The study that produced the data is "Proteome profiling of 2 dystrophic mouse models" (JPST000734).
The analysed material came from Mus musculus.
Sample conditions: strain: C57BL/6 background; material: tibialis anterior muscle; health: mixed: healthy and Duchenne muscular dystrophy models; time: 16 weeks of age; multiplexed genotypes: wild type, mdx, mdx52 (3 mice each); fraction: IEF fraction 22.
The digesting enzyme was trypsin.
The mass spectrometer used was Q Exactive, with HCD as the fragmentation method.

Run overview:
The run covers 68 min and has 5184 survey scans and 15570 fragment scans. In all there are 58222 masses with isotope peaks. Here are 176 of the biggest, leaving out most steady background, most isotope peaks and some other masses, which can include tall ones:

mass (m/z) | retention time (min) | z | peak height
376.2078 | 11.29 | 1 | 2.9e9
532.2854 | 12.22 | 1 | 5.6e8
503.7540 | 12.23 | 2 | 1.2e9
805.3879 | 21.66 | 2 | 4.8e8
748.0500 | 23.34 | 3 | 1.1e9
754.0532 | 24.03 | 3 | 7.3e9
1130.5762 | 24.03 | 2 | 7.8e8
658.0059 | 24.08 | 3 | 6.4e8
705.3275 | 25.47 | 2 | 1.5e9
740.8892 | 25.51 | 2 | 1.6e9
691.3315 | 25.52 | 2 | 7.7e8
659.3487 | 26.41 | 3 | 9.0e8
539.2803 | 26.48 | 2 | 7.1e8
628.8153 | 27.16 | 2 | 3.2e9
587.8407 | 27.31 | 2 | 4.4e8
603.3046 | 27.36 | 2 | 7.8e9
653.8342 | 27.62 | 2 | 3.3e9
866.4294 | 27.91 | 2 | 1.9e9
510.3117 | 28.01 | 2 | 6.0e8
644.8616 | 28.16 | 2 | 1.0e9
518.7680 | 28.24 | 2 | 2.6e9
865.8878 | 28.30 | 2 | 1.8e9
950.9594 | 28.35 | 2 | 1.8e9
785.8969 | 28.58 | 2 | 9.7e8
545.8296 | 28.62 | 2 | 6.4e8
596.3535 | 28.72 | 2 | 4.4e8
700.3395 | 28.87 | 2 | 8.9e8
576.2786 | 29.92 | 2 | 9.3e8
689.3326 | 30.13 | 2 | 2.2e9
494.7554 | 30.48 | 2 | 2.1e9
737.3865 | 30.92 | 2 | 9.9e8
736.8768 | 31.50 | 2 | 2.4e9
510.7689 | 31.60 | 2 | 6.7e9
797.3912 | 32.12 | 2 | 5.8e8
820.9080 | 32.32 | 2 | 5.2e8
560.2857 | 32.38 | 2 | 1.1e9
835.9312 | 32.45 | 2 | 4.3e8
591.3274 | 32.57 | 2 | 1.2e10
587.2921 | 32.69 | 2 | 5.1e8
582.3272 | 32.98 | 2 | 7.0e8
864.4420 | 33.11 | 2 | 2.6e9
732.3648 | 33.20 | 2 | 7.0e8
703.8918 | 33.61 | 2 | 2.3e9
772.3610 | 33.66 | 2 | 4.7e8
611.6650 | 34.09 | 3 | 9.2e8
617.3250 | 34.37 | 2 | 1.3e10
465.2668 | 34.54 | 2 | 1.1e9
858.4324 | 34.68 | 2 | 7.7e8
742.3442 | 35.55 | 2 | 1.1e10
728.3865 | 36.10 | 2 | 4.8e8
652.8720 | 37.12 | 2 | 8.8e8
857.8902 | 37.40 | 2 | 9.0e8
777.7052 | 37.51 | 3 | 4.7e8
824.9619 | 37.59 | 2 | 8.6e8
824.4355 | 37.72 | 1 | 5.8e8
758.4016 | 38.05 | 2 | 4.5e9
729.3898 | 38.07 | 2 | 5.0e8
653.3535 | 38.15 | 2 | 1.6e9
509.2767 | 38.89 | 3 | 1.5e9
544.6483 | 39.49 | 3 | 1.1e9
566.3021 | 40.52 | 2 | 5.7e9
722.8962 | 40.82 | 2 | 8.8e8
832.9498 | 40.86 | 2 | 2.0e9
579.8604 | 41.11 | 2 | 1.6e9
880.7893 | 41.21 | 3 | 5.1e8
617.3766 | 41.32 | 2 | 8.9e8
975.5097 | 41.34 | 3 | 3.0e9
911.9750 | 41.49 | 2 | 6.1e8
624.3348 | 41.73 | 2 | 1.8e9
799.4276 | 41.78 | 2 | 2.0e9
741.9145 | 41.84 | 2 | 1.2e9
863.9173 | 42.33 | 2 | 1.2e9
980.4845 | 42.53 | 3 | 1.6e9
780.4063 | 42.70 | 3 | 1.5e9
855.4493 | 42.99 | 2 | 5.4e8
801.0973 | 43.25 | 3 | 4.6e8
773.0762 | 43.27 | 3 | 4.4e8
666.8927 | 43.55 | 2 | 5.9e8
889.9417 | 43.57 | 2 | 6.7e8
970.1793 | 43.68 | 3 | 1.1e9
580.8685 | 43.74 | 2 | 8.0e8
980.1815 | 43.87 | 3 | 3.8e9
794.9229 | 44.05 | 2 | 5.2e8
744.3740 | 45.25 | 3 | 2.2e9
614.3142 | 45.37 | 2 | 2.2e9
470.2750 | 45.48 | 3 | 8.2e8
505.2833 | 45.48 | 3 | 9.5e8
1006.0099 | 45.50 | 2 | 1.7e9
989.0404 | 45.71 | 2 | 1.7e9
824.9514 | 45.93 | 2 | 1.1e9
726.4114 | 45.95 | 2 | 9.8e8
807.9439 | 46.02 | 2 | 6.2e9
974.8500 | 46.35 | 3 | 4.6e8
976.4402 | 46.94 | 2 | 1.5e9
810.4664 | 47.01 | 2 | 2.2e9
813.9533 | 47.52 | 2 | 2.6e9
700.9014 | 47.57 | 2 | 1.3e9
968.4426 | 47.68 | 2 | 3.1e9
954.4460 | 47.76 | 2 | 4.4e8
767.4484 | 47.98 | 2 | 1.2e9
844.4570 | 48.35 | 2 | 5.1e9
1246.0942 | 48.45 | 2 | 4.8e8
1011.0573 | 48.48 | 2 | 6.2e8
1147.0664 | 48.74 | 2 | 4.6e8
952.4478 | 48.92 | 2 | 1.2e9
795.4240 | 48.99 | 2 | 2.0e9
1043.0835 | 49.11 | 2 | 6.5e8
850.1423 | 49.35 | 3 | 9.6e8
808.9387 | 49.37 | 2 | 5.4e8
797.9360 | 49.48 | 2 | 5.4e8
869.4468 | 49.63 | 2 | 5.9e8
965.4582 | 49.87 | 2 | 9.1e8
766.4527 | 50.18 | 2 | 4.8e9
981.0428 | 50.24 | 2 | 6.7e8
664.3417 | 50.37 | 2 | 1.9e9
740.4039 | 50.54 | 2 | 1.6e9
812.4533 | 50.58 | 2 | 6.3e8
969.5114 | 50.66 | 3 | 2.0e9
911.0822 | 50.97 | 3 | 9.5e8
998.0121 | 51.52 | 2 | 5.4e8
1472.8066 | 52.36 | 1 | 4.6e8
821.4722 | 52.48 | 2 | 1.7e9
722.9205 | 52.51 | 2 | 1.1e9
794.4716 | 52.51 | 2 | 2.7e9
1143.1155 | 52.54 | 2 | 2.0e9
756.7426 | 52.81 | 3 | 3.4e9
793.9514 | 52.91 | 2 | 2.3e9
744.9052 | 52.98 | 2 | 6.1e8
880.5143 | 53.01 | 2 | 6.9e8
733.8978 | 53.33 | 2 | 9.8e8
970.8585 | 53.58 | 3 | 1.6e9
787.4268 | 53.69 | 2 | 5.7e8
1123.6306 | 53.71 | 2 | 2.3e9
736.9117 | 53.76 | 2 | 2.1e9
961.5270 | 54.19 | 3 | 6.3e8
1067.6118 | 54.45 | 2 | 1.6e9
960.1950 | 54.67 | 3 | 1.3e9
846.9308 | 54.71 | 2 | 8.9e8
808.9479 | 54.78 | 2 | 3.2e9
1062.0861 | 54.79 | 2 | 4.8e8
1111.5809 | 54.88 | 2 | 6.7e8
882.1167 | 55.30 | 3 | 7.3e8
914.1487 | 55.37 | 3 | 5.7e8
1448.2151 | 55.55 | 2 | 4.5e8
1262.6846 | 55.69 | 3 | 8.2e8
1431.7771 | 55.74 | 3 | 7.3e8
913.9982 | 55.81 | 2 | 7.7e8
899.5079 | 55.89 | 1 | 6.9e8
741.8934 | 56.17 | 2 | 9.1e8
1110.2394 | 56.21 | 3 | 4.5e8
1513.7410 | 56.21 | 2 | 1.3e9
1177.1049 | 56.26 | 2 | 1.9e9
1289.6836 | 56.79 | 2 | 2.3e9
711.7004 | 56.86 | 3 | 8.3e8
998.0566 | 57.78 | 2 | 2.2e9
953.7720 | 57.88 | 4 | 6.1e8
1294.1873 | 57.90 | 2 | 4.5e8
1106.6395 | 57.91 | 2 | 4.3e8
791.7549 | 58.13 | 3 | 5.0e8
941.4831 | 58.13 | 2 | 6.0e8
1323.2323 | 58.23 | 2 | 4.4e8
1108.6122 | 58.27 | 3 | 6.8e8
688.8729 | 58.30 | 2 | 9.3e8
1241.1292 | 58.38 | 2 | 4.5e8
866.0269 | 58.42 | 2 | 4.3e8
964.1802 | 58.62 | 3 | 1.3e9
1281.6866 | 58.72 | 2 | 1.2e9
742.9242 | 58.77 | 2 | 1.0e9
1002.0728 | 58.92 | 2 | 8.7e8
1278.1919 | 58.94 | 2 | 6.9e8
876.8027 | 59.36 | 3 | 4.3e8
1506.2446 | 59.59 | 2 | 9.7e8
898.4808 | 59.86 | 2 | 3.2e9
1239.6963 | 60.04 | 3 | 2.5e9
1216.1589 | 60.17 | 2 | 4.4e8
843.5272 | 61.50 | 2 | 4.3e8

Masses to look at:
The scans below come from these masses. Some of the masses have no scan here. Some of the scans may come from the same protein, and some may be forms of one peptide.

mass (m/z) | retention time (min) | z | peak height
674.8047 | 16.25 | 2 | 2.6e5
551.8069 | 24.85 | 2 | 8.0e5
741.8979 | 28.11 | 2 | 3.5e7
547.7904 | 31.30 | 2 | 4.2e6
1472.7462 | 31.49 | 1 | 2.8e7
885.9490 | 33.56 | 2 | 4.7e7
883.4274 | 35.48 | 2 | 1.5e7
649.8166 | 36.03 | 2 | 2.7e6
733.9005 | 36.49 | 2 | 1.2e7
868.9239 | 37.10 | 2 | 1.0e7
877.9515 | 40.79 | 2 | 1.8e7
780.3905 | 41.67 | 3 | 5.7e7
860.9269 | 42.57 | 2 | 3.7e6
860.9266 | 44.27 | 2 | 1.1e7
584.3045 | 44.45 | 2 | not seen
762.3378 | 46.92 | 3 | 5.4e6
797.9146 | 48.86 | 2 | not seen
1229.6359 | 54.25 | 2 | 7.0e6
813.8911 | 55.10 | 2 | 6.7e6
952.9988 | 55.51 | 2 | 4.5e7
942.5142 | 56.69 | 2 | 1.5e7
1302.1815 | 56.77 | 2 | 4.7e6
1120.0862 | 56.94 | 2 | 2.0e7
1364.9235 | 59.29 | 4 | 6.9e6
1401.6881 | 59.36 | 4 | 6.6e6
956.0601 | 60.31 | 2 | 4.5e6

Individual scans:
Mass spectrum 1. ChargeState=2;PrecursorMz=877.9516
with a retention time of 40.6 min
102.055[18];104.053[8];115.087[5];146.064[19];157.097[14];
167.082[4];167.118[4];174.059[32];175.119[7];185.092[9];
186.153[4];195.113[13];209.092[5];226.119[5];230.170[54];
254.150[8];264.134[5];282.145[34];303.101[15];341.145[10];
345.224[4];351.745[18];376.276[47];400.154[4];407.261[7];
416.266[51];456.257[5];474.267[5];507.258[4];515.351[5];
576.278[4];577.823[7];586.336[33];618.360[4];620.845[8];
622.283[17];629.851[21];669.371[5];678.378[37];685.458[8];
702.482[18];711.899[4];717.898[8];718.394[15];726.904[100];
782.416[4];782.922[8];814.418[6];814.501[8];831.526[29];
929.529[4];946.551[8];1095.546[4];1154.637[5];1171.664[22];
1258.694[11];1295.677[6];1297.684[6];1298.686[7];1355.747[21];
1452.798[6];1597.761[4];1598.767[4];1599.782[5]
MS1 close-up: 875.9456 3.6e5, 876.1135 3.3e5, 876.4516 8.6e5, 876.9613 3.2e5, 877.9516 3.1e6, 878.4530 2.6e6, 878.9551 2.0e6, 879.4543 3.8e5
Explained peaks: 102.055 -> immonium E, 104.053 -> immonium M, 146.064 -> a1, 157.097 -> int. PS-CO, 167.082 -> int. PS-H2O, 167.118 -> int. PP-CO, 174.059 -> b1, 185.092 -> int. PS, 195.113 -> int. PP, 226.119 -> int. PQ, 230.170 -> intact tag, 264.134 -> int. PPS-H2O, 282.145 -> int. PPS, 303.101 -> b2, 341.145 -> int. PQD, 376.276 -> y1, 400.154 -> b3, 456.257 -> int. EGLR, 507.258 -> int. PPSPQ, 515.351 -> y2-NH3, 577.823 -> y8-NH3++, 586.336 -> y8++, 620.845 -> y9-H2O++, 622.283 -> int. PPSPQD, 629.851 -> y9++, 669.371 -> y10-H2O++, 678.378 -> y10++, 685.458 -> y4-NH3, 702.482 -> y4, 717.898 -> y11-H2O++, 718.394 -> y11-NH3++, 726.904 -> y11++, 782.416 -> y12-H2O++, 814.501 -> y5-NH3, 831.526 -> y5, 929.529 -> y6-NH3, 946.551 -> y6, 1154.637 -> y8-NH3, 1171.664 -> y8, 1258.694 -> y9, 1355.747 -> y10, 1452.798 -> y11
Leading candidate: (ac)-MEPPSPQDEGLRK(tmt), probability 99%

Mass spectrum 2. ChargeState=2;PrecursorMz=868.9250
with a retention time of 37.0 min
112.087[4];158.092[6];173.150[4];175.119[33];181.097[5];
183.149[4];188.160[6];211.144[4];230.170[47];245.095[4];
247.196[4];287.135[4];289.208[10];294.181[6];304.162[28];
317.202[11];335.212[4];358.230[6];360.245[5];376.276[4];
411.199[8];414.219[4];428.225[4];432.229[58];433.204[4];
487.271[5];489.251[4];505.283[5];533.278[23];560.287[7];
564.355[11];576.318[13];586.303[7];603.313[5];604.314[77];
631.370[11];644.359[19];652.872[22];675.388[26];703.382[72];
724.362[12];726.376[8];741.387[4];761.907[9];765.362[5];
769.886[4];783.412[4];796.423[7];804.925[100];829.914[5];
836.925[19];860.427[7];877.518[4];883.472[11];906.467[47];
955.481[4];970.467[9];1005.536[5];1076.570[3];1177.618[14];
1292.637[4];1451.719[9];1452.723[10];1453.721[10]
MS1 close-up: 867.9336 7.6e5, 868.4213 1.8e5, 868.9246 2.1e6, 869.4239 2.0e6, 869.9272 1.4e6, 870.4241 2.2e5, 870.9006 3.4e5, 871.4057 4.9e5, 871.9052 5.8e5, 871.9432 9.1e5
Explained peaks: 112.087 -> immonium R-NH3, 158.092 -> y1-NH3, 175.119 -> y1, 230.170 -> intact tag, 287.135 -> y2-NH3, 289.208 -> a1, 304.162 -> y2, 317.202 -> b1, 414.219 -> b2-H2O, 432.229 -> b2, 433.204 -> y3, 505.283 -> a3, 533.278 -> b3, 576.318 -> a4, 586.303 -> b4-H2O, 604.314 -> b4, 675.388 -> a5, 703.382 -> b5, 726.376 -> y6-CH4SO, 836.925 -> precursor-CH4SO++, 883.472 -> b7-CH4SO, 970.467 -> y8-CH4SO
Leading candidate: (tmt)-SDTAVPM(ox)PLM(ox)EER, probability 99%

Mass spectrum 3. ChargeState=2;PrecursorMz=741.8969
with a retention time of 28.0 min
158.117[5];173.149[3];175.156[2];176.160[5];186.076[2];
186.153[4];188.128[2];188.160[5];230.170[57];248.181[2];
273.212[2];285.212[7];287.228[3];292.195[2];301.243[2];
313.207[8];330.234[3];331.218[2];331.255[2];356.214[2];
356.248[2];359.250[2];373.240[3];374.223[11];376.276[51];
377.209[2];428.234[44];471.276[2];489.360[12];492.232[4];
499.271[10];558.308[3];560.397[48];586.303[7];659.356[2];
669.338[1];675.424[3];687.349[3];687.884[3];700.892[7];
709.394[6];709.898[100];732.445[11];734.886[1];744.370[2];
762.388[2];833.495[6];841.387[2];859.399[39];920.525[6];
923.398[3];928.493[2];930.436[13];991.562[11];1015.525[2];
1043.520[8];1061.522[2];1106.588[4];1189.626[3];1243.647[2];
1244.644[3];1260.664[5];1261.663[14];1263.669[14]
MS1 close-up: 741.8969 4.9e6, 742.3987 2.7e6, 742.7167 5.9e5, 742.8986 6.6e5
Explained peaks: 230.170 -> intact tag, 359.250 -> y1-NH3, 376.276 -> y1, 377.209 -> b1, 428.234 -> b2-CH4SO, 489.360 -> y2, 492.232 -> b2, 499.271 -> b3-CH4SO, 560.397 -> y3, 586.303 -> b4-CH4SO, 675.424 -> y4, 687.349 -> b5-CH4SO, 709.898 -> precursor-CH4SO++, 732.445 -> y5, 744.370 -> b6-CH4SO, 833.495 -> y6, 859.399 -> b7-CH4SO, 920.525 -> y7, 923.398 -> b7, 930.436 -> b8-CH4SO, 991.562 -> y8, 1043.520 -> b9-CH4SO, 1106.588 -> y9
Leading candidate: (tmt)-M(ox)DASTGDAIK(tmt), probability 99%

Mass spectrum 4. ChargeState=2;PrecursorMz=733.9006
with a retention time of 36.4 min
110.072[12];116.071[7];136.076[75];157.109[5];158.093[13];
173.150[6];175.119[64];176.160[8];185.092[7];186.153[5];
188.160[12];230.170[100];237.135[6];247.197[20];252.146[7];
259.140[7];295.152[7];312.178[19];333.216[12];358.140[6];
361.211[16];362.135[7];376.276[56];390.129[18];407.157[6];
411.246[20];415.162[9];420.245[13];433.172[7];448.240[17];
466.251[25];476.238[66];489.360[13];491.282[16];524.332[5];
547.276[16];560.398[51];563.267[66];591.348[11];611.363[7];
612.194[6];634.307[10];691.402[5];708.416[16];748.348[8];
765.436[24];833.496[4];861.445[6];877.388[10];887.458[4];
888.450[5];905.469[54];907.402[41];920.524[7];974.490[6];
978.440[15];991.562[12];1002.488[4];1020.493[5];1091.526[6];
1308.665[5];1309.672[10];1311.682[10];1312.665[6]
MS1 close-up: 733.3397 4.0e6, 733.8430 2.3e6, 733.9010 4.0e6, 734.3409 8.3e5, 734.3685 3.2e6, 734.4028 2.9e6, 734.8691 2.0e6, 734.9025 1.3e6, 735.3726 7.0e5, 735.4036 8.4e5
Relative to scan 3, this peptide measures about 15.99 Da lighter. Shared peaks include that scan's y1, y2, y3, y6, y7 and y8. Shifted by that mass: that scan's b1 to 361.211, b2 to 476.238, b7 to 907.402.
Explained peaks: 230.170 -> intact tag, 333.216 -> a1, 361.211 -> b1, 376.276 -> y1, 448.240 -> a2, 476.238 -> b2, 489.360 -> y2, 547.276 -> b3, 560.398 -> y3, 634.307 -> b4, 833.496 -> y6, 907.402 -> b7, 920.524 -> y7, 978.440 -> b8, 991.562 -> y8, 1091.526 -> b9
Leading candidate: (tmt)-MDASTGDAIK(tmt), probability 99%

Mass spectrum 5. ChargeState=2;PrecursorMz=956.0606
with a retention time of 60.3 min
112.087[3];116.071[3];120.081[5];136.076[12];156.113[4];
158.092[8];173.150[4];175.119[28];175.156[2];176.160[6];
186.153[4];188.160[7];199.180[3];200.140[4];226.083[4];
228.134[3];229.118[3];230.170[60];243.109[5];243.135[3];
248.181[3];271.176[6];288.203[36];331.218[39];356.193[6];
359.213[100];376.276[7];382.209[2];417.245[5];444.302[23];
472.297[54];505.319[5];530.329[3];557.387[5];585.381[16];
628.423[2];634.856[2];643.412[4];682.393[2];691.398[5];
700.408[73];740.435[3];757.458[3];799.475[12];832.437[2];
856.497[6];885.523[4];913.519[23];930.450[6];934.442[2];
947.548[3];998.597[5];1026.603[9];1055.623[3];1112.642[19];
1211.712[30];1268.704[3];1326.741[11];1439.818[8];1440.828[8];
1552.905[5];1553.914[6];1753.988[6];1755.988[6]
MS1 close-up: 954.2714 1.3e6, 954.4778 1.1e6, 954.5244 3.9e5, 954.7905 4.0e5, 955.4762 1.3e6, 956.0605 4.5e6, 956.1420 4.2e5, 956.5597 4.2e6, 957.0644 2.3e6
Explained peaks: 112.087 -> immonium R-NH3, 158.092 -> y1-NH3, 175.119 -> y1, 200.140 -> int. NL-CO, 228.134 -> int. NL, 229.118 -> int. ID, 230.170 -> intact tag, 243.109 -> int. QN, 243.135 -> int. IE, 271.176 -> y2-NH3, 288.203 -> y2, 331.218 -> a1, 356.193 -> int. IQN, 359.213 -> b1, 417.245 -> y3, 444.302 -> a2, 472.297 -> b2, 530.329 -> y4, 557.387 -> a3, 585.381 -> b3, 643.412 -> y5, 682.393 -> b4-H2O, 700.408 -> b4, 740.435 -> y6-NH3, 757.458 -> y6, 799.475 -> b5, 856.497 -> b6, 885.523 -> y7, 913.519 -> b7, 947.548 -> precursor-NH3++, 998.597 -> y8, 1026.603 -> b8, 1055.623 -> y9, 1112.642 -> y10, 1211.712 -> y11, 1268.704 -> b10, 1326.741 -> y12, 1439.818 -> y13, 1440.828 -> y13 iso1, 1552.905 -> y14, 1553.914 -> y14 iso1
Leading candidate: (tmt)-EIIDVGGIQNLIELR, probability 99%

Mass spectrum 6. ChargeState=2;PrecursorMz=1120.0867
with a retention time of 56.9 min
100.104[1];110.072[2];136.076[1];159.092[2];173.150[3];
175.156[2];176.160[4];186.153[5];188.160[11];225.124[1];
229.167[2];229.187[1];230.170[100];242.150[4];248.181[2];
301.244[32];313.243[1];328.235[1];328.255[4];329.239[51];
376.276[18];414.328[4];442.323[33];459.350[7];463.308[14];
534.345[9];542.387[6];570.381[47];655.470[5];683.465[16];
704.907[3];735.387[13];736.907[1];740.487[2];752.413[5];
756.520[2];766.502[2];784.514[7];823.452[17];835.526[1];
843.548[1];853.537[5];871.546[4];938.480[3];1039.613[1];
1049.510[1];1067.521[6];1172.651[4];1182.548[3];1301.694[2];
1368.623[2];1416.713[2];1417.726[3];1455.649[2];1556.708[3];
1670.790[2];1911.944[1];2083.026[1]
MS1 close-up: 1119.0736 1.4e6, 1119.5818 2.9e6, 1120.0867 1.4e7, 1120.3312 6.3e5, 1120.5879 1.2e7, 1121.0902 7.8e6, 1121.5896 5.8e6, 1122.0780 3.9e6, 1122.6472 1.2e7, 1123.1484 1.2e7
Explained peaks: 159.092 -> immonium W, 230.170 -> intact tag, 242.150 -> int. LQ, 301.244 -> a1, 329.239 -> b1, 376.276 -> y1, 414.328 -> a2, 442.323 -> b2, 463.308 -> y2, 534.345 -> y3, 542.387 -> a3, 570.381 -> b3, 655.470 -> a4, 683.465 -> b4, 735.387 -> y4-NH3, 752.413 -> y4, 756.520 -> a5, 766.502 -> b5-H2O, 784.514 -> b5, 823.452 -> y5, 843.548 -> a6, 853.537 -> b6-H2O, 871.546 -> b6, 938.480 -> y6, 1039.613 -> b7-H2O, 1049.510 -> y7-H2O, 1067.521 -> y7, 1172.651 -> b8, 1182.548 -> y8, 1301.694 -> b9, 1368.623 -> y9, 1416.713 -> b10, 1417.726 -> b10 iso1, 1455.649 -> y10, 1556.708 -> y11
Leading candidate: (tmt)-VLQLTSWDEDAW(diox)ASK(tmt), probability 90%

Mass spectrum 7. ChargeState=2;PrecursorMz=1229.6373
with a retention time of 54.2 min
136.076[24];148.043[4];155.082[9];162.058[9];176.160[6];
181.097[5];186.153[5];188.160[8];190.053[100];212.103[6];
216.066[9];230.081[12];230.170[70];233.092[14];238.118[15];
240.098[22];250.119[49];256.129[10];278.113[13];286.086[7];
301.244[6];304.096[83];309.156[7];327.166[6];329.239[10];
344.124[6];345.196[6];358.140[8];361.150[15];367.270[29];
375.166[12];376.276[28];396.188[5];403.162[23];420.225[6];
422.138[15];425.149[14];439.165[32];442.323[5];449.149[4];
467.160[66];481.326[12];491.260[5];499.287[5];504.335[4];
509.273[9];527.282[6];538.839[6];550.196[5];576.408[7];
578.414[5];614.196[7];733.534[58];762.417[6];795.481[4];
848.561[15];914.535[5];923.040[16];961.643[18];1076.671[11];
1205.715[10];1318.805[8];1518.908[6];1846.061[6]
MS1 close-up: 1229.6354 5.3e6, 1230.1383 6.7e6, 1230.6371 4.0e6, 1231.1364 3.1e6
Explained peaks: 136.076 -> immonium Y, 155.082 -> int. PG, 162.058 -> a1, 190.053 -> b1, 230.170 -> intact tag, 238.118 -> int. PGT-H2O, 240.098 -> b2-CH4SO, 250.119 -> int. NY-CO, 256.129 -> int. PGT, 278.113 -> int. NY, 286.086 -> b2-H2O, 304.096 -> b2, 327.166 -> int. PGTA, 376.276 -> y1, 403.162 -> b3-CH4SO, 425.149 -> int. NYM(ox), 439.165 -> a3, 449.149 -> b3-H2O, 467.160 -> b3, 527.282 -> int. PGTASL, 550.196 -> b4-CH4SO, 614.196 -> b4, 733.534 -> y2, 795.481 -> y10++, 848.561 -> y3, 914.535 -> y13-NH3++, 923.040 -> y13++, 961.643 -> y4, 1076.671 -> y5, 1205.715 -> y6, 1318.805 -> y7, 1518.908 -> y9
Leading candidate: (ac)-M(ox)NYM(ox)PGTASLIEDIDK(tmt)K(tmt), probability 99%

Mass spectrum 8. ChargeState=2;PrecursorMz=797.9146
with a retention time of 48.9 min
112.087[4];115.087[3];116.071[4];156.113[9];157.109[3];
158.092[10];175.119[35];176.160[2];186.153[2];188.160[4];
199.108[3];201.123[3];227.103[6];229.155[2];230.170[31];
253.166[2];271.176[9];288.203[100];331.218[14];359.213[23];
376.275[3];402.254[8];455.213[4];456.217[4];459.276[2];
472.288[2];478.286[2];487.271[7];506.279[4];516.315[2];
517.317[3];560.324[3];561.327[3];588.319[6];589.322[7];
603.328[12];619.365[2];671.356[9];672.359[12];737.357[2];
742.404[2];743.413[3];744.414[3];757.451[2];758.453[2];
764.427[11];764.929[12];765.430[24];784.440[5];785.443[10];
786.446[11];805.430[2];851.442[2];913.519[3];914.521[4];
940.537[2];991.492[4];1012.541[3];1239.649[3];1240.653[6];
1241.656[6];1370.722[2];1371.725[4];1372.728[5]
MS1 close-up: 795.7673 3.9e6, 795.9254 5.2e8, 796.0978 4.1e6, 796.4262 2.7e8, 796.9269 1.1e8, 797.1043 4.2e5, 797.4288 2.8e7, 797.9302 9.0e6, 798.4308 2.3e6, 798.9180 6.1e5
Explained peaks: 112.087 -> immonium R-NH3, 157.109 -> y1-H2O, 158.092 -> y1-NH3, 175.119 -> y1, 230.170 -> intact tag, 331.218 -> a1, 359.213 -> b1, 472.288 -> y4, 478.286 -> a2, 506.279 -> b2, 603.328 -> y5, 619.365 -> b3, 805.430 -> b5, 991.492 -> b7
Leading candidate: (tmt)-EFLGEADMPVTR selected as M+1, probability 99%

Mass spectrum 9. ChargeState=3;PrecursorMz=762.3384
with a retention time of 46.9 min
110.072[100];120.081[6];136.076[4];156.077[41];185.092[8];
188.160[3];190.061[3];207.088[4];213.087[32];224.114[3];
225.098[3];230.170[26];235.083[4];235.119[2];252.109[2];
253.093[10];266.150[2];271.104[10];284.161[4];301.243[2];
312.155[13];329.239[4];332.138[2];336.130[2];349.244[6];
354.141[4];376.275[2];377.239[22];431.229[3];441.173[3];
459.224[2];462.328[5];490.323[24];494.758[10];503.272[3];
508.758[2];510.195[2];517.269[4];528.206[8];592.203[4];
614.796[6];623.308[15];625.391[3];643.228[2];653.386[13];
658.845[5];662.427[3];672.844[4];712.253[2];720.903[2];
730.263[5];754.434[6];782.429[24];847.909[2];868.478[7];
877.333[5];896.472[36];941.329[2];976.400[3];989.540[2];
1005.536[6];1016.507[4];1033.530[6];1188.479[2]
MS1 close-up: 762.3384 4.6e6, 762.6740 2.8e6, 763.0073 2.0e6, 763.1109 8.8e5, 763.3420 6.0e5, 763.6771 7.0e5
Explained peaks: 110.072 -> immonium H, 120.081 -> immonium F, 136.076 -> immonium Y, 156.077 -> y1, 185.092 -> int. PD-CO, 213.087 -> int. PD, 224.114 -> int. NH-CO, 230.170 -> intact tag, 235.119 -> int. HP, 252.109 -> int. NH, 253.093 -> y2-H2O, 271.104 -> y2, 312.155 -> int. PDV, 349.244 -> a1, 354.141 -> y3-CH4SO, 377.239 -> b1, 441.173 -> y4-CH4SO, 459.224 -> int. PDVF, 462.328 -> a2, 490.323 -> b2, 508.758 -> b6-NH3++, 517.269 -> b6++, 528.206 -> y5-CH4SO, 592.203 -> y5, 614.796 -> b8-NH3++, 623.308 -> b8++, 625.391 -> a3, 643.228 -> y6-CH4SO, 653.386 -> b3, 672.844 -> b9++, 730.263 -> y7-CH4SO, 754.434 -> a4, 782.429 -> b4, 868.478 -> a5, 877.333 -> y8-CH4SO, 896.472 -> b5, 941.329 -> y8, 976.400 -> y9-CH4SO, 1005.536 -> a6, 1016.507 -> b6-NH3, 1033.530 -> b6, 1188.479 -> y11-CH4SO
Leading candidate: (tmt)-FIYENHPDVFSDSSM(ox)DH, probability 99%

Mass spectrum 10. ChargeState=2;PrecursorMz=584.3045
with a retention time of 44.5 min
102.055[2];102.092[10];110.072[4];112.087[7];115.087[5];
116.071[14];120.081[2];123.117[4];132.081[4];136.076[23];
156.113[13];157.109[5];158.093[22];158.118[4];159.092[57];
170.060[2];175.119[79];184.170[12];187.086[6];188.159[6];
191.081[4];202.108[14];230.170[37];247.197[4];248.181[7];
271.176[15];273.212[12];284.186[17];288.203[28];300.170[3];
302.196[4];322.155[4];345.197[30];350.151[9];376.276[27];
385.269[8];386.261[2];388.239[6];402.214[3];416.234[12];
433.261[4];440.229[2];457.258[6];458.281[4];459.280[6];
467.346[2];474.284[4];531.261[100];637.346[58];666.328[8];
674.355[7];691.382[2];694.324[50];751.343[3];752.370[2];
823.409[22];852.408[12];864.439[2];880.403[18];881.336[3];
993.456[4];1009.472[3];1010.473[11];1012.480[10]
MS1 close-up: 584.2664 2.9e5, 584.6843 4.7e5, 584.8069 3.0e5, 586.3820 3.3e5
Explained peaks: 112.087 -> immonium R-NH3, 136.076 -> immonium Y, 157.109 -> y1-H2O, 158.093 -> y1-NH3, 159.092 -> immonium W, 175.119 -> y1, 230.170 -> intact tag, 271.176 -> y2-NH3, 288.203 -> y2, 300.170 -> int. WL, 322.155 -> int. YW-CO, 345.197 -> b1, 350.151 -> int. YW, 388.239 -> a2, 416.234 -> b2, 457.258 -> y3-NH3, 474.284 -> y3, 531.261 -> b3, 637.346 -> y4, 666.328 -> a4, 694.324 -> b4, 752.370 -> y5, 823.409 -> y6, 852.408 -> a5, 880.403 -> b5
Leading candidate: (tmt)-DADYWLR, probability 99%

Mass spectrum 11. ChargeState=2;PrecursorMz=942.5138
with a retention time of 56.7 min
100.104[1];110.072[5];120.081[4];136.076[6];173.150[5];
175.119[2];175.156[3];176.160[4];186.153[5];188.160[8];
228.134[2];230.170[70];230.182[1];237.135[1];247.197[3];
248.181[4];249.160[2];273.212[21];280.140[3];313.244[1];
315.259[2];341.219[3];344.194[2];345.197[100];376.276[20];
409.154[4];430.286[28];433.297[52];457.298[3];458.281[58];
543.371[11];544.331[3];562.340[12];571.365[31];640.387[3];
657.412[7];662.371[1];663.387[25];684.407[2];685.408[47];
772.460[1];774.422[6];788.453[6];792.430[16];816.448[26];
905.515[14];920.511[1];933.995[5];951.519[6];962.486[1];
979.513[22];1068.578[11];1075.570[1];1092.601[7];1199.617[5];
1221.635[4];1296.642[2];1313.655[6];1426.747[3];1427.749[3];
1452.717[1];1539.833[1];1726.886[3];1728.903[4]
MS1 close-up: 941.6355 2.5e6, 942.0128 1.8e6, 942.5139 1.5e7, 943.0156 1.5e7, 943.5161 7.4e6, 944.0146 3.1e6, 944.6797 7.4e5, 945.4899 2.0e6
Explained peaks: 136.076 -> immonium Y, 228.134 -> int. LN, 230.170 -> intact tag, 341.219 -> int. LLN, 345.197 -> b1, 376.276 -> y1, 409.154 -> int. NMY, 430.286 -> a2, 433.297 -> y2, 458.281 -> b2, 543.371 -> a3, 544.331 -> y3-H2O, 562.340 -> y3, 571.365 -> b3, 657.412 -> a4, 663.387 -> y4, 685.408 -> b4, 774.422 -> y5-H2O, 788.453 -> a5, 792.430 -> y5, 816.448 -> b5, 905.515 -> y6, 933.995 -> precursor-NH3++, 951.519 -> a6, 962.486 -> b6-NH3, 979.513 -> b6, 1068.578 -> y7, 1075.570 -> b7-NH3, 1092.601 -> b7, 1199.617 -> y8, 1221.635 -> b8, 1296.642 -> y9-NH3, 1313.655 -> y9, 1426.747 -> y10, 1427.749 -> y10 iso1, 1539.833 -> y11
Leading candidate: (tmt)-DLLNMYIETEGK(tmt), probability 99%

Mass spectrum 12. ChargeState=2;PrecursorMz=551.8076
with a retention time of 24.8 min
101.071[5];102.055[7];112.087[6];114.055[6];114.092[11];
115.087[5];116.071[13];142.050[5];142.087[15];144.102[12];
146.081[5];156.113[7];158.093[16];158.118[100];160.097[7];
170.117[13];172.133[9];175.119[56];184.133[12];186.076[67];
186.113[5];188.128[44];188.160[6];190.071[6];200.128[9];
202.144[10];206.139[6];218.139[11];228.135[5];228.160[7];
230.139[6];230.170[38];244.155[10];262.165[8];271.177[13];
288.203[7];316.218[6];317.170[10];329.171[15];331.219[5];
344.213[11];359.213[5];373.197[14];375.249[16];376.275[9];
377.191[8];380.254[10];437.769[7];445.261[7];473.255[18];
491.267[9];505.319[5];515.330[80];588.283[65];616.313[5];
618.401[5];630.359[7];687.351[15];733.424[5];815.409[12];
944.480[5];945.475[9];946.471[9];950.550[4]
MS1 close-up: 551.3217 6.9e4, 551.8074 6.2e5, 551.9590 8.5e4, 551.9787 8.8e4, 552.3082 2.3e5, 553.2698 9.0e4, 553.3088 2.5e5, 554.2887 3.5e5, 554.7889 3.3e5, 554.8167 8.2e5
Explained peaks: 101.071 -> immonium Q, 102.055 -> immonium E, 112.087 -> immonium R-NH3, 158.093 -> y1-NH3, 175.119 -> y1, 230.170 -> intact tag, 271.177 -> y2-NH3, 288.203 -> y2, 316.218 -> a1, 344.213 -> b1, 445.261 -> a2, 473.255 -> b2, 515.330 -> y4, 588.283 -> b3, 630.359 -> y5, 687.351 -> b4, 815.409 -> b5
Leading candidate: (tmt)-NEDVQLR, probability 99%

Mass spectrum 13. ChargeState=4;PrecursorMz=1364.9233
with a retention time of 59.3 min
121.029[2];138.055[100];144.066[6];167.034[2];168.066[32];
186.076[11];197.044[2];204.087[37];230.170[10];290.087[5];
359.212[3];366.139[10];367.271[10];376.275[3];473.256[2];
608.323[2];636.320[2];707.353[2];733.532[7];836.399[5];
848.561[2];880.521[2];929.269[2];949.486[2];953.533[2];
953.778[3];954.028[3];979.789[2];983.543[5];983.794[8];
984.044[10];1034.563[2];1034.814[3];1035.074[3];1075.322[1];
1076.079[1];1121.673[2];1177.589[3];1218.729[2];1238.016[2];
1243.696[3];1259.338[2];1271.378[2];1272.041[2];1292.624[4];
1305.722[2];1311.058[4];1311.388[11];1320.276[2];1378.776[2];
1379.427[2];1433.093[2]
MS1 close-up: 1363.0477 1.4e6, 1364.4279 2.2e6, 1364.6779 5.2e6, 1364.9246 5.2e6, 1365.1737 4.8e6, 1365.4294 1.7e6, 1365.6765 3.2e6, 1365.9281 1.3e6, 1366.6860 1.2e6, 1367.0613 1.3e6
Explained peaks: nothing assigned
Leading candidate: no reliable match

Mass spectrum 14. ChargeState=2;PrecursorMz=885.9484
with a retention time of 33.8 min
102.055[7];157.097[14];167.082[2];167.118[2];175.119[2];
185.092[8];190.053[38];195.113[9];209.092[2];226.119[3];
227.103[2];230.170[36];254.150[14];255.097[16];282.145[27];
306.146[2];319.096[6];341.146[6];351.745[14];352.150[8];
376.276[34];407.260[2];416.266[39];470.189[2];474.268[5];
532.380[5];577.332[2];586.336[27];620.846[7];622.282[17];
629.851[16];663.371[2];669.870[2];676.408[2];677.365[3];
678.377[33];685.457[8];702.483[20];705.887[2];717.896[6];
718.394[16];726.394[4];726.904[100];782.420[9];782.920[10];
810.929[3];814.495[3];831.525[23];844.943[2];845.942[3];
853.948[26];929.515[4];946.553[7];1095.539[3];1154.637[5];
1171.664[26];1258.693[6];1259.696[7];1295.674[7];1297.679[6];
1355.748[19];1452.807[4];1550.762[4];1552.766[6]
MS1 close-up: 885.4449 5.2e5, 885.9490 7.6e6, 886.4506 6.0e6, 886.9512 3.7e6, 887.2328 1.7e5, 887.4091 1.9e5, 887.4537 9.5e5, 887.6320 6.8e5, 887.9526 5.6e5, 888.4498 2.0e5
Against scan 1, the neutral mass is about 15.99 Da heavier. Shared peaks include scan 1's y8, y8++, y9, y9++, y10, y10++, y11 and y11++. Moved by the same mass: that scan's b1 to 190.053, b2 to 319.096.
Explained peaks: 102.055 -> immonium E, 157.097 -> int. PS-CO, 167.082 -> int. PS-H2O, 167.118 -> int. PP-CO, 185.092 -> int. PS, 190.053 -> b1, 195.113 -> int. PP, 209.092 -> int. EP-H2O, 226.119 -> int. PQ, 227.103 -> int. EP, 230.170 -> intact tag, 255.097 -> b2-CH4SO, 282.145 -> int. PPS, 319.096 -> b2, 341.146 -> int. PQD, 352.150 -> b3-CH4SO, 376.276 -> y1, 470.189 -> int. PQDE, 532.380 -> y2, 577.332 -> y8-H2O++, 586.336 -> y8++, 620.846 -> y9-H2O++, 622.282 -> int. PPSPQD, 629.851 -> y9++, 669.870 -> y10-NH3++, 678.377 -> y10++, 685.457 -> y4-NH3, 702.483 -> y4, 717.896 -> y11-H2O++, 718.394 -> y11-NH3++, 726.904 -> y11++, 782.420 -> y12-H2O++, 782.920 -> y12-H2O++ iso1, 814.495 -> y5-NH3, 831.525 -> y5, 853.948 -> precursor-CH4SO++, 946.553 -> y6, 1154.637 -> y8-NH3, 1171.664 -> y8, 1258.693 -> y9, 1259.696 -> y9 iso1, 1355.748 -> y10, 1452.807 -> y11
Leading candidate: (ac)-M(ox)EPPSPQDEGLRK(tmt), probability 99%

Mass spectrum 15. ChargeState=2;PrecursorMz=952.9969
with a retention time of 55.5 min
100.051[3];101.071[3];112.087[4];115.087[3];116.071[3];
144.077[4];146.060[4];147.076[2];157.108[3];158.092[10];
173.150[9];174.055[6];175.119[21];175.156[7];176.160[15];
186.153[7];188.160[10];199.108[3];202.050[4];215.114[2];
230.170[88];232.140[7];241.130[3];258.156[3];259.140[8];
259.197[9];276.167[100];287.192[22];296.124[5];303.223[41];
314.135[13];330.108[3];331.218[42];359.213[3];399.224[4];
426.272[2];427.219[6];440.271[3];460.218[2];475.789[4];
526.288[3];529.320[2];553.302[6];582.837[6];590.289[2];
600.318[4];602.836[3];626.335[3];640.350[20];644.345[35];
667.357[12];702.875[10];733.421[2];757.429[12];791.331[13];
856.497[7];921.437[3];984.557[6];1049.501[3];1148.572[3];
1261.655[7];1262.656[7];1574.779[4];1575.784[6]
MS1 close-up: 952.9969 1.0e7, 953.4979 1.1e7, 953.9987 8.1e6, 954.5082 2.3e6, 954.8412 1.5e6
Explained peaks: 101.071 -> immonium Q, 112.087 -> immonium R-NH3, 157.108 -> y1-H2O, 158.092 -> y1-NH3, 175.119 -> y1, 199.108 -> int. PT, 230.170 -> intact tag, 258.156 -> y2-H2O, 259.140 -> y2-NH3, 276.167 -> y2, 296.124 -> int. PTD-H2O, 303.223 -> a1, 314.135 -> int. PTD, 331.218 -> b1, 427.219 -> int. PTDL, 460.218 -> int. QLW(diox), 526.288 -> int. PTDLV, 529.320 -> b3, 590.289 -> y5, 626.335 -> b4-H2O, 644.345 -> b4, 757.429 -> b5, 791.331 -> y6-NH3, 856.497 -> b6, 921.437 -> y7, 984.557 -> b7, 1049.501 -> y8, 1148.572 -> y9, 1261.655 -> y10, 1262.656 -> y10 iso1, 1574.779 -> y13, 1575.784 -> y13 iso1
Leading candidate: (tmt)-TPTDLVQLW(diox)QADTR, probability 90%

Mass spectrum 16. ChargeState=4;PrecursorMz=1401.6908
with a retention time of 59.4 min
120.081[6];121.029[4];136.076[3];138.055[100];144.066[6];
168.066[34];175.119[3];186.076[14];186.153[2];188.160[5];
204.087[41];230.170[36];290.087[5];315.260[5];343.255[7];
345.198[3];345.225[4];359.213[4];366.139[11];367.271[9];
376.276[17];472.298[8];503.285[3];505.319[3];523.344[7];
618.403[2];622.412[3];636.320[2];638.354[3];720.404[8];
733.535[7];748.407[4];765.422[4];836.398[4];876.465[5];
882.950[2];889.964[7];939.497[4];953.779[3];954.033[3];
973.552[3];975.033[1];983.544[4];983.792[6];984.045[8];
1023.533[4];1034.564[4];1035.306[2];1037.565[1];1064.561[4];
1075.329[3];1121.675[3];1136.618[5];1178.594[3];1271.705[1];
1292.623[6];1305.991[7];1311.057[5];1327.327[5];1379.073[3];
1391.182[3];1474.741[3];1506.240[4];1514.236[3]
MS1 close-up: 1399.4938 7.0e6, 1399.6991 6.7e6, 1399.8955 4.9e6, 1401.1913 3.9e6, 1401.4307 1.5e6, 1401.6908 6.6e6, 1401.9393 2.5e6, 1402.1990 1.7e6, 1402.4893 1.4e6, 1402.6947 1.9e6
Explained peaks: nothing assigned
Leading candidate: no reliable match

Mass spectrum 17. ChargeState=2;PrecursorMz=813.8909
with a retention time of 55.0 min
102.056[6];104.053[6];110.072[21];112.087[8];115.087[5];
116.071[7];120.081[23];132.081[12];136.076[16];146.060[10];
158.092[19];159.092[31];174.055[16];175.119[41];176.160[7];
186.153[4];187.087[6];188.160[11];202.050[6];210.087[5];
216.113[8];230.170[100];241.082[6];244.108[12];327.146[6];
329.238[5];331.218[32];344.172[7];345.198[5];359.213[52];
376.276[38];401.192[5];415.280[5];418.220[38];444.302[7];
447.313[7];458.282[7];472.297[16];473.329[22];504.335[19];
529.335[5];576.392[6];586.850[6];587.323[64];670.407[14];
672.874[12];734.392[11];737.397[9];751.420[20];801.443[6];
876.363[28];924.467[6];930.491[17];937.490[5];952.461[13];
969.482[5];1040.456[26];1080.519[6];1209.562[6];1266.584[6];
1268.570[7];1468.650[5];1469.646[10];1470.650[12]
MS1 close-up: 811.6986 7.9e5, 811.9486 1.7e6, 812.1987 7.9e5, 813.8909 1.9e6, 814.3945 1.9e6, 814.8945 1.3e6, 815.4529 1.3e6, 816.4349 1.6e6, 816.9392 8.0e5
Explained peaks: 102.056 -> immonium E, 112.087 -> immonium R-NH3, 120.081 -> immonium F, 158.092 -> y1-NH3, 159.092 -> immonium W, 175.119 -> y1, 216.113 -> int. GW-CO, 230.170 -> intact tag, 244.108 -> int. GW, 331.218 -> a1, 344.172 -> y2-NH3, 359.213 -> b1, 401.192 -> y3-NH3, 418.220 -> y3, 444.302 -> a2, 472.297 -> b2, 587.323 -> b3, 734.392 -> b4, 876.363 -> y6-NH3, 924.467 -> a5, 952.461 -> b5, 1040.456 -> y7, 1080.519 -> b6, 1209.562 -> b7, 1266.584 -> b8, 1268.570 -> y9
Leading candidate: (tmt)-ELDFW(diox)QEGWR, probability 90%

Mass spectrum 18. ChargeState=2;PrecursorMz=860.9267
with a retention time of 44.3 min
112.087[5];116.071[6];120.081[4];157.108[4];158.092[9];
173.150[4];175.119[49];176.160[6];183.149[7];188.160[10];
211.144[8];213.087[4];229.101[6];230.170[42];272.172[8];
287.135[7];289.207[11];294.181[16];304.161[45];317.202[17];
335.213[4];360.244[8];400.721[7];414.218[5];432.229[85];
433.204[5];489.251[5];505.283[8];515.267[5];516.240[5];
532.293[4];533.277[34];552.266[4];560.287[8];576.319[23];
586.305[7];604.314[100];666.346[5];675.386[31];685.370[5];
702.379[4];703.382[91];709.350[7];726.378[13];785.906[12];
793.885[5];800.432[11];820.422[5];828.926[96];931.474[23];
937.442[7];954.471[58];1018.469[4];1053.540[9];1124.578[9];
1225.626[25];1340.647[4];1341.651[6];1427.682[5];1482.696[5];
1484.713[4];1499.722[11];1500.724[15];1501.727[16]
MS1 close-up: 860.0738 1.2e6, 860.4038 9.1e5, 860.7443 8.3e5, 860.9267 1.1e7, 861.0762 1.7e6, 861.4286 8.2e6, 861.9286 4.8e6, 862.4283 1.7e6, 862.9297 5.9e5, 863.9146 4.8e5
Relative to scan 2, this peptide measures about 16.00 Da lighter. Recurring here: scan 2's b1, b2, b3, b4, b5, y1, y2 and y3.
Explained peaks: 112.087 -> immonium R-NH3, 157.108 -> y1-H2O, 158.092 -> y1-NH3, 175.119 -> y1, 183.149 -> int. PL-CO, 211.144 -> int. PL, 229.101 -> int. PM, 230.170 -> intact tag, 287.135 -> y2-NH3, 289.207 -> a1, 304.161 -> y2, 317.202 -> b1, 414.218 -> b2-H2O, 432.229 -> b2, 433.204 -> y3, 505.283 -> a3, 515.267 -> b3-H2O, 516.240 -> y4-CH4SO, 533.277 -> b3, 576.319 -> a4, 586.305 -> b4-H2O, 604.314 -> b4, 675.386 -> a5, 685.370 -> b5-H2O, 703.382 -> b5, 726.378 -> y6-CH4SO, 800.432 -> b6, 828.926 -> precursor-CH4SO++, 931.474 -> b7, 954.471 -> y8-CH4SO, 1018.469 -> y8, 1053.540 -> y9-CH4SO, 1124.578 -> y10-CH4SO, 1225.626 -> y11-CH4SO, 1340.647 -> y12-CH4SO, 1341.651 -> y12-CH4SO iso1
Leading candidate: (tmt)-SDTAVPMPLM(ox)EER, probability 95%

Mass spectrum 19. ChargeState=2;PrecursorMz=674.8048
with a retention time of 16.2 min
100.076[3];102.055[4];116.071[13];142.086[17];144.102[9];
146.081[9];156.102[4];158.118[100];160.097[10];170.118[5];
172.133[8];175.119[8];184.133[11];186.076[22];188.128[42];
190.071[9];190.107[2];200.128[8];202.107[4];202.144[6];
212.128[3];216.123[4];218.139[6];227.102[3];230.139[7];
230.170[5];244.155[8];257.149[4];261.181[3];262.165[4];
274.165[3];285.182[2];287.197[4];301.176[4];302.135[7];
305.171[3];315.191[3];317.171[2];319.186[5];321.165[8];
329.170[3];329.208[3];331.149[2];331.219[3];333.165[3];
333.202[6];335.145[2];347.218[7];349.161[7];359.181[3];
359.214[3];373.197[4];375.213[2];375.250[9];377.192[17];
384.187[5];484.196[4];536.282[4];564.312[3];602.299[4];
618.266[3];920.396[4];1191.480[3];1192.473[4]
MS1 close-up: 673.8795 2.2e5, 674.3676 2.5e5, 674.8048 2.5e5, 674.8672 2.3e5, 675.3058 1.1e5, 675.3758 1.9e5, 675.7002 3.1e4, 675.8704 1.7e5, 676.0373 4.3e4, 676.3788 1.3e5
Explained peaks: 102.055 -> immonium E, 175.119 -> y1, 230.170 -> intact tag, 331.219 -> a1, 359.214 -> b1, 384.187 -> y3-NH3, 602.299 -> b3, 618.266 -> y5
Leading candidate: (tmt)-ENEEGC(cam)PER, probability 90%

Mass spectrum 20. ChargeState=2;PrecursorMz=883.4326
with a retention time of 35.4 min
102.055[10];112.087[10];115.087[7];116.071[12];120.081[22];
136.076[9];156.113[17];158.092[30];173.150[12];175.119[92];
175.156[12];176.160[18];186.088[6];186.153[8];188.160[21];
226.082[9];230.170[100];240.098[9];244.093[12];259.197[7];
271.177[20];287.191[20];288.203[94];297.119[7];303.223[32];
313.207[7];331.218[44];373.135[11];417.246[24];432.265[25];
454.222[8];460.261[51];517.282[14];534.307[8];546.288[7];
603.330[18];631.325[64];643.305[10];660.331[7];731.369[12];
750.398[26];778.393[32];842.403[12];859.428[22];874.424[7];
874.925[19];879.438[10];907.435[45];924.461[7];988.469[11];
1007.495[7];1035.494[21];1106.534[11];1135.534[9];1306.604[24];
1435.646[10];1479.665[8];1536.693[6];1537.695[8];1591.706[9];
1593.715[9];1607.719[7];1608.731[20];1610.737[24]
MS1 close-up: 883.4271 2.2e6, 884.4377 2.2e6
Explained peaks: 102.055 -> immonium E, 112.087 -> immonium R-NH3, 120.081 -> immonium F, 158.092 -> y1-NH3, 175.119 -> y1, 186.088 -> int. AN, 226.082 -> int. NE-H2O, 230.170 -> intact tag, 244.093 -> int. NE, 271.177 -> y2-NH3, 288.203 -> y2, 303.223 -> a1, 331.218 -> b1, 373.135 -> int. NEE, 417.246 -> y3, 432.265 -> a2, 460.261 -> b2, 517.282 -> b3, 546.288 -> y4, 603.330 -> a4, 631.325 -> b4, 643.305 -> y5-NH3, 660.331 -> y5, 731.369 -> y6, 750.398 -> a5, 778.393 -> b5, 842.403 -> y7-NH3, 859.428 -> y7, 874.424 -> precursor-H2O++, 874.925 -> precursor-NH3++, 879.438 -> a6, 907.435 -> b6, 988.469 -> y8, 1007.495 -> a7, 1035.494 -> b7, 1106.534 -> b8, 1135.534 -> y9, 1306.604 -> y11, 1435.646 -> y12
Leading candidate: (tmt)-TEGNFEQANEELR, probability 99%

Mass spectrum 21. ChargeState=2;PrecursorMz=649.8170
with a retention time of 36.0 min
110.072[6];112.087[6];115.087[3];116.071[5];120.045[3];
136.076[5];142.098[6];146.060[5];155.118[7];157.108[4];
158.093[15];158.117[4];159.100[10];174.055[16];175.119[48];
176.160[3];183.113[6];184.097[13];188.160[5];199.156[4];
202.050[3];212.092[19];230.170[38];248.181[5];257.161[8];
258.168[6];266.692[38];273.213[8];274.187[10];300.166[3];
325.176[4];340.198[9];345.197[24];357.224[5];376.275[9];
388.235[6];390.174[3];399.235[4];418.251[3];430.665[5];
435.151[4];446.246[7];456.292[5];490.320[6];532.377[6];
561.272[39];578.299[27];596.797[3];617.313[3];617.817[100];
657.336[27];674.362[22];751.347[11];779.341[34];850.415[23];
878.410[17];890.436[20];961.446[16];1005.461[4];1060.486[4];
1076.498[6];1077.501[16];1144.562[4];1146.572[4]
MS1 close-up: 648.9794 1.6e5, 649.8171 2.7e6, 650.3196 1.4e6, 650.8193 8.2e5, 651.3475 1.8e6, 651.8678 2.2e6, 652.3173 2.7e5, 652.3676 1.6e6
Explained peaks: 112.087 -> immonium R-NH3, 157.108 -> y1-H2O, 158.093 -> y1-NH3, 175.119 -> y1, 230.170 -> intact tag, 257.161 -> y2-NH3, 274.187 -> y2, 345.197 -> b1, 357.224 -> y3-CH4SO, 418.251 -> a2, 435.151 -> int. TDW(diox), 446.246 -> b2, 456.292 -> y4-CH4SO, 561.272 -> b3, 617.817 -> precursor-CH4SO++, 674.362 -> y5-CH4SO, 751.347 -> a4, 779.341 -> b4, 850.415 -> a5, 878.410 -> b5, 890.436 -> y7-CH4SO, 961.446 -> b6-CH4SO
Leading candidate: (tmt)-DTDW(diox)VM(ox)VR, probability 90%

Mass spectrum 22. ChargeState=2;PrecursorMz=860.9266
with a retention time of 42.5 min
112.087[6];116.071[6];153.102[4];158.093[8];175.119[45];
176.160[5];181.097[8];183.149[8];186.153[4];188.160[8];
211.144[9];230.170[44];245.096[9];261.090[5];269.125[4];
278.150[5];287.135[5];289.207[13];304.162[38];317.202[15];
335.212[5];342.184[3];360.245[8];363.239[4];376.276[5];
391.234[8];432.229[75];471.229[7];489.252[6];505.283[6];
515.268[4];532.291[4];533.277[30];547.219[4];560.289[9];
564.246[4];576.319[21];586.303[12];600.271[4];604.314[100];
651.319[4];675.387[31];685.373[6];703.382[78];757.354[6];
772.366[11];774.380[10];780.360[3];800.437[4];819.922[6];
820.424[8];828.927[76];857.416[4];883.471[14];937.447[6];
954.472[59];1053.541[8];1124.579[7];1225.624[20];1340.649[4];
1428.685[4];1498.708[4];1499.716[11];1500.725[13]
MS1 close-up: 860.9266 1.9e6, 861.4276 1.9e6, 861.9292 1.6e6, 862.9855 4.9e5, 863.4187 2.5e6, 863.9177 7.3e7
The same precursor as scan 18, but 2 min earlier. A modification may sit on another residue here, which would move the fragments between the two sites. Shared peaks include that scan's b1, b2, b3, b4, b5, b6, y1 and y2.
Explained peaks: 112.087 -> immonium R-NH3, 158.093 -> y1-NH3, 175.119 -> y1, 183.149 -> int. PL-CO, 211.144 -> int. PL, 230.170 -> intact tag, 245.096 -> int. PM(ox), 261.090 -> int. ME, 287.135 -> y2-NH3, 289.207 -> a1, 304.162 -> y2, 317.202 -> b1, 342.184 -> int. PLM, 432.229 -> b2, 471.229 -> int. PLME, 505.283 -> a3, 515.268 -> b3-H2O, 533.277 -> b3, 547.219 -> y4-NH3, 564.246 -> y4, 576.319 -> a4, 586.303 -> b4-H2O, 600.271 -> int. PLMEE, 604.314 -> b4, 675.387 -> a5, 685.373 -> b5-H2O, 703.382 -> b5, 757.354 -> y6-NH3, 774.380 -> y6, 800.437 -> b6, 828.927 -> precursor-CH4SO++, 857.416 -> y7-CH4SO, 883.471 -> b7-CH4SO, 954.472 -> y8-CH4SO, 1053.541 -> y9-CH4SO, 1124.579 -> y10-CH4SO, 1225.624 -> y11-CH4SO, 1340.649 -> y12-CH4SO
Leading candidate: (tmt)-SDTAVPM(ox)PLMEER, probability 99%

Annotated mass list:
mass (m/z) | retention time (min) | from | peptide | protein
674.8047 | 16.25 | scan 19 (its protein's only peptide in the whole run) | (tmt)-ENEEGC(cam)PER | Htatsf1 (rests on one peptide)
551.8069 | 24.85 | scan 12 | (tmt)-NEDVQLR | Ppp2r1a (or a close relative)
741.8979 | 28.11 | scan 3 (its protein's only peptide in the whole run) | (tmt)-M(ox)DASTGDAIK(tmt) | Fermt2 (rests on one peptide)
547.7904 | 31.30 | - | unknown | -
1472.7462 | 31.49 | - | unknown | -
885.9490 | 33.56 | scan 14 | (ac)-M(ox)EPPSPQDEGLRK(tmt) | Cacna1s
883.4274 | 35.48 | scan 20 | (tmt)-TEGNFEQANEELR | Cacna1s
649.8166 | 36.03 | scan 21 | (tmt)-DTDW(diox)VM(ox)VR | Pi4k2a
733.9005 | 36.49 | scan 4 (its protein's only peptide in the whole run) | (tmt)-MDASTGDAIK(tmt) | Fermt2 (rests on one peptide)
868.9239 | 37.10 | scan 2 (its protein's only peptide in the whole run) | (tmt)-SDTAVPM(ox)PLM(ox)EER | QNG1 (rests on one peptide)
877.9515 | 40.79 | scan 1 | (ac)-MEPPSPQDEGLRK(tmt) | Cacna1s
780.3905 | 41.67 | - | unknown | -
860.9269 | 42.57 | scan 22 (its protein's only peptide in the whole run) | (tmt)-SDTAVPM(ox)PLMEER | QNG1 (rests on one peptide)
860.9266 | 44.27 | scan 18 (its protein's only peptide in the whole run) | (tmt)-SDTAVPMPLM(ox)EER | QNG1 (rests on one peptide)
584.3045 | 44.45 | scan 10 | (tmt)-DADYWLR | Pi4k2a
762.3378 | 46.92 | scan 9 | (tmt)-FIYENHPDVFSDSSM(ox)DH | Myoz1
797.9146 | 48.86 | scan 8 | (tmt)-EFLGEADMPVTR selected as M+1 | Cacna1s
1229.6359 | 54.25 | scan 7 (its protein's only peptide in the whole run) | (ac)-M(ox)NYM(ox)PGTASLIEDIDK(tmt)K(tmt) | Lsm1 (rests on one peptide)
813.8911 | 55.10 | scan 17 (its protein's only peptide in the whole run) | (tmt)-ELDFW(diox)QEGWR | Pitrm1 (rests on one peptide)
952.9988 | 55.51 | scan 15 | (tmt)-TPTDLVQLW(diox)QADTR | Ankrd2
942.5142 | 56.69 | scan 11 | (tmt)-DLLNMYIETEGK(tmt) | Hsph1
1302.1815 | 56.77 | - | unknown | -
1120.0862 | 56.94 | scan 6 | (tmt)-VLQLTSWDEDAW(diox)ASK(tmt) | Vcl
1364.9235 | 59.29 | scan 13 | unknown | -
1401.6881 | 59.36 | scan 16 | unknown | -
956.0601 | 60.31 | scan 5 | (tmt)-EIIDVGGIQNLIELR | Ankrd2

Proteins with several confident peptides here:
- Scans 1, 8, 14 and 20: 3 peptides of Voltage-dependent L-type calcium channel subunit alpha-1S (Cacna1s, Q02789). These scans cover residues 1-13, 1479-1491 and 1689-1700 of its 1852 residues.
- Scans 5 and 15: 2 peptides of Ankyrin repeat domain-containing protein 2 (Ankrd2, Q9WV06). These scans cover residues 74-88 and 284-297 of its 328 residues.
- Scans 10 and 21: 2 peptides of Phosphatidylinositol 4-kinase type 2-alpha (Pi4k2a, Q2TBE6). These scans cover residues 269-275 and 329-336 of its 479 residues.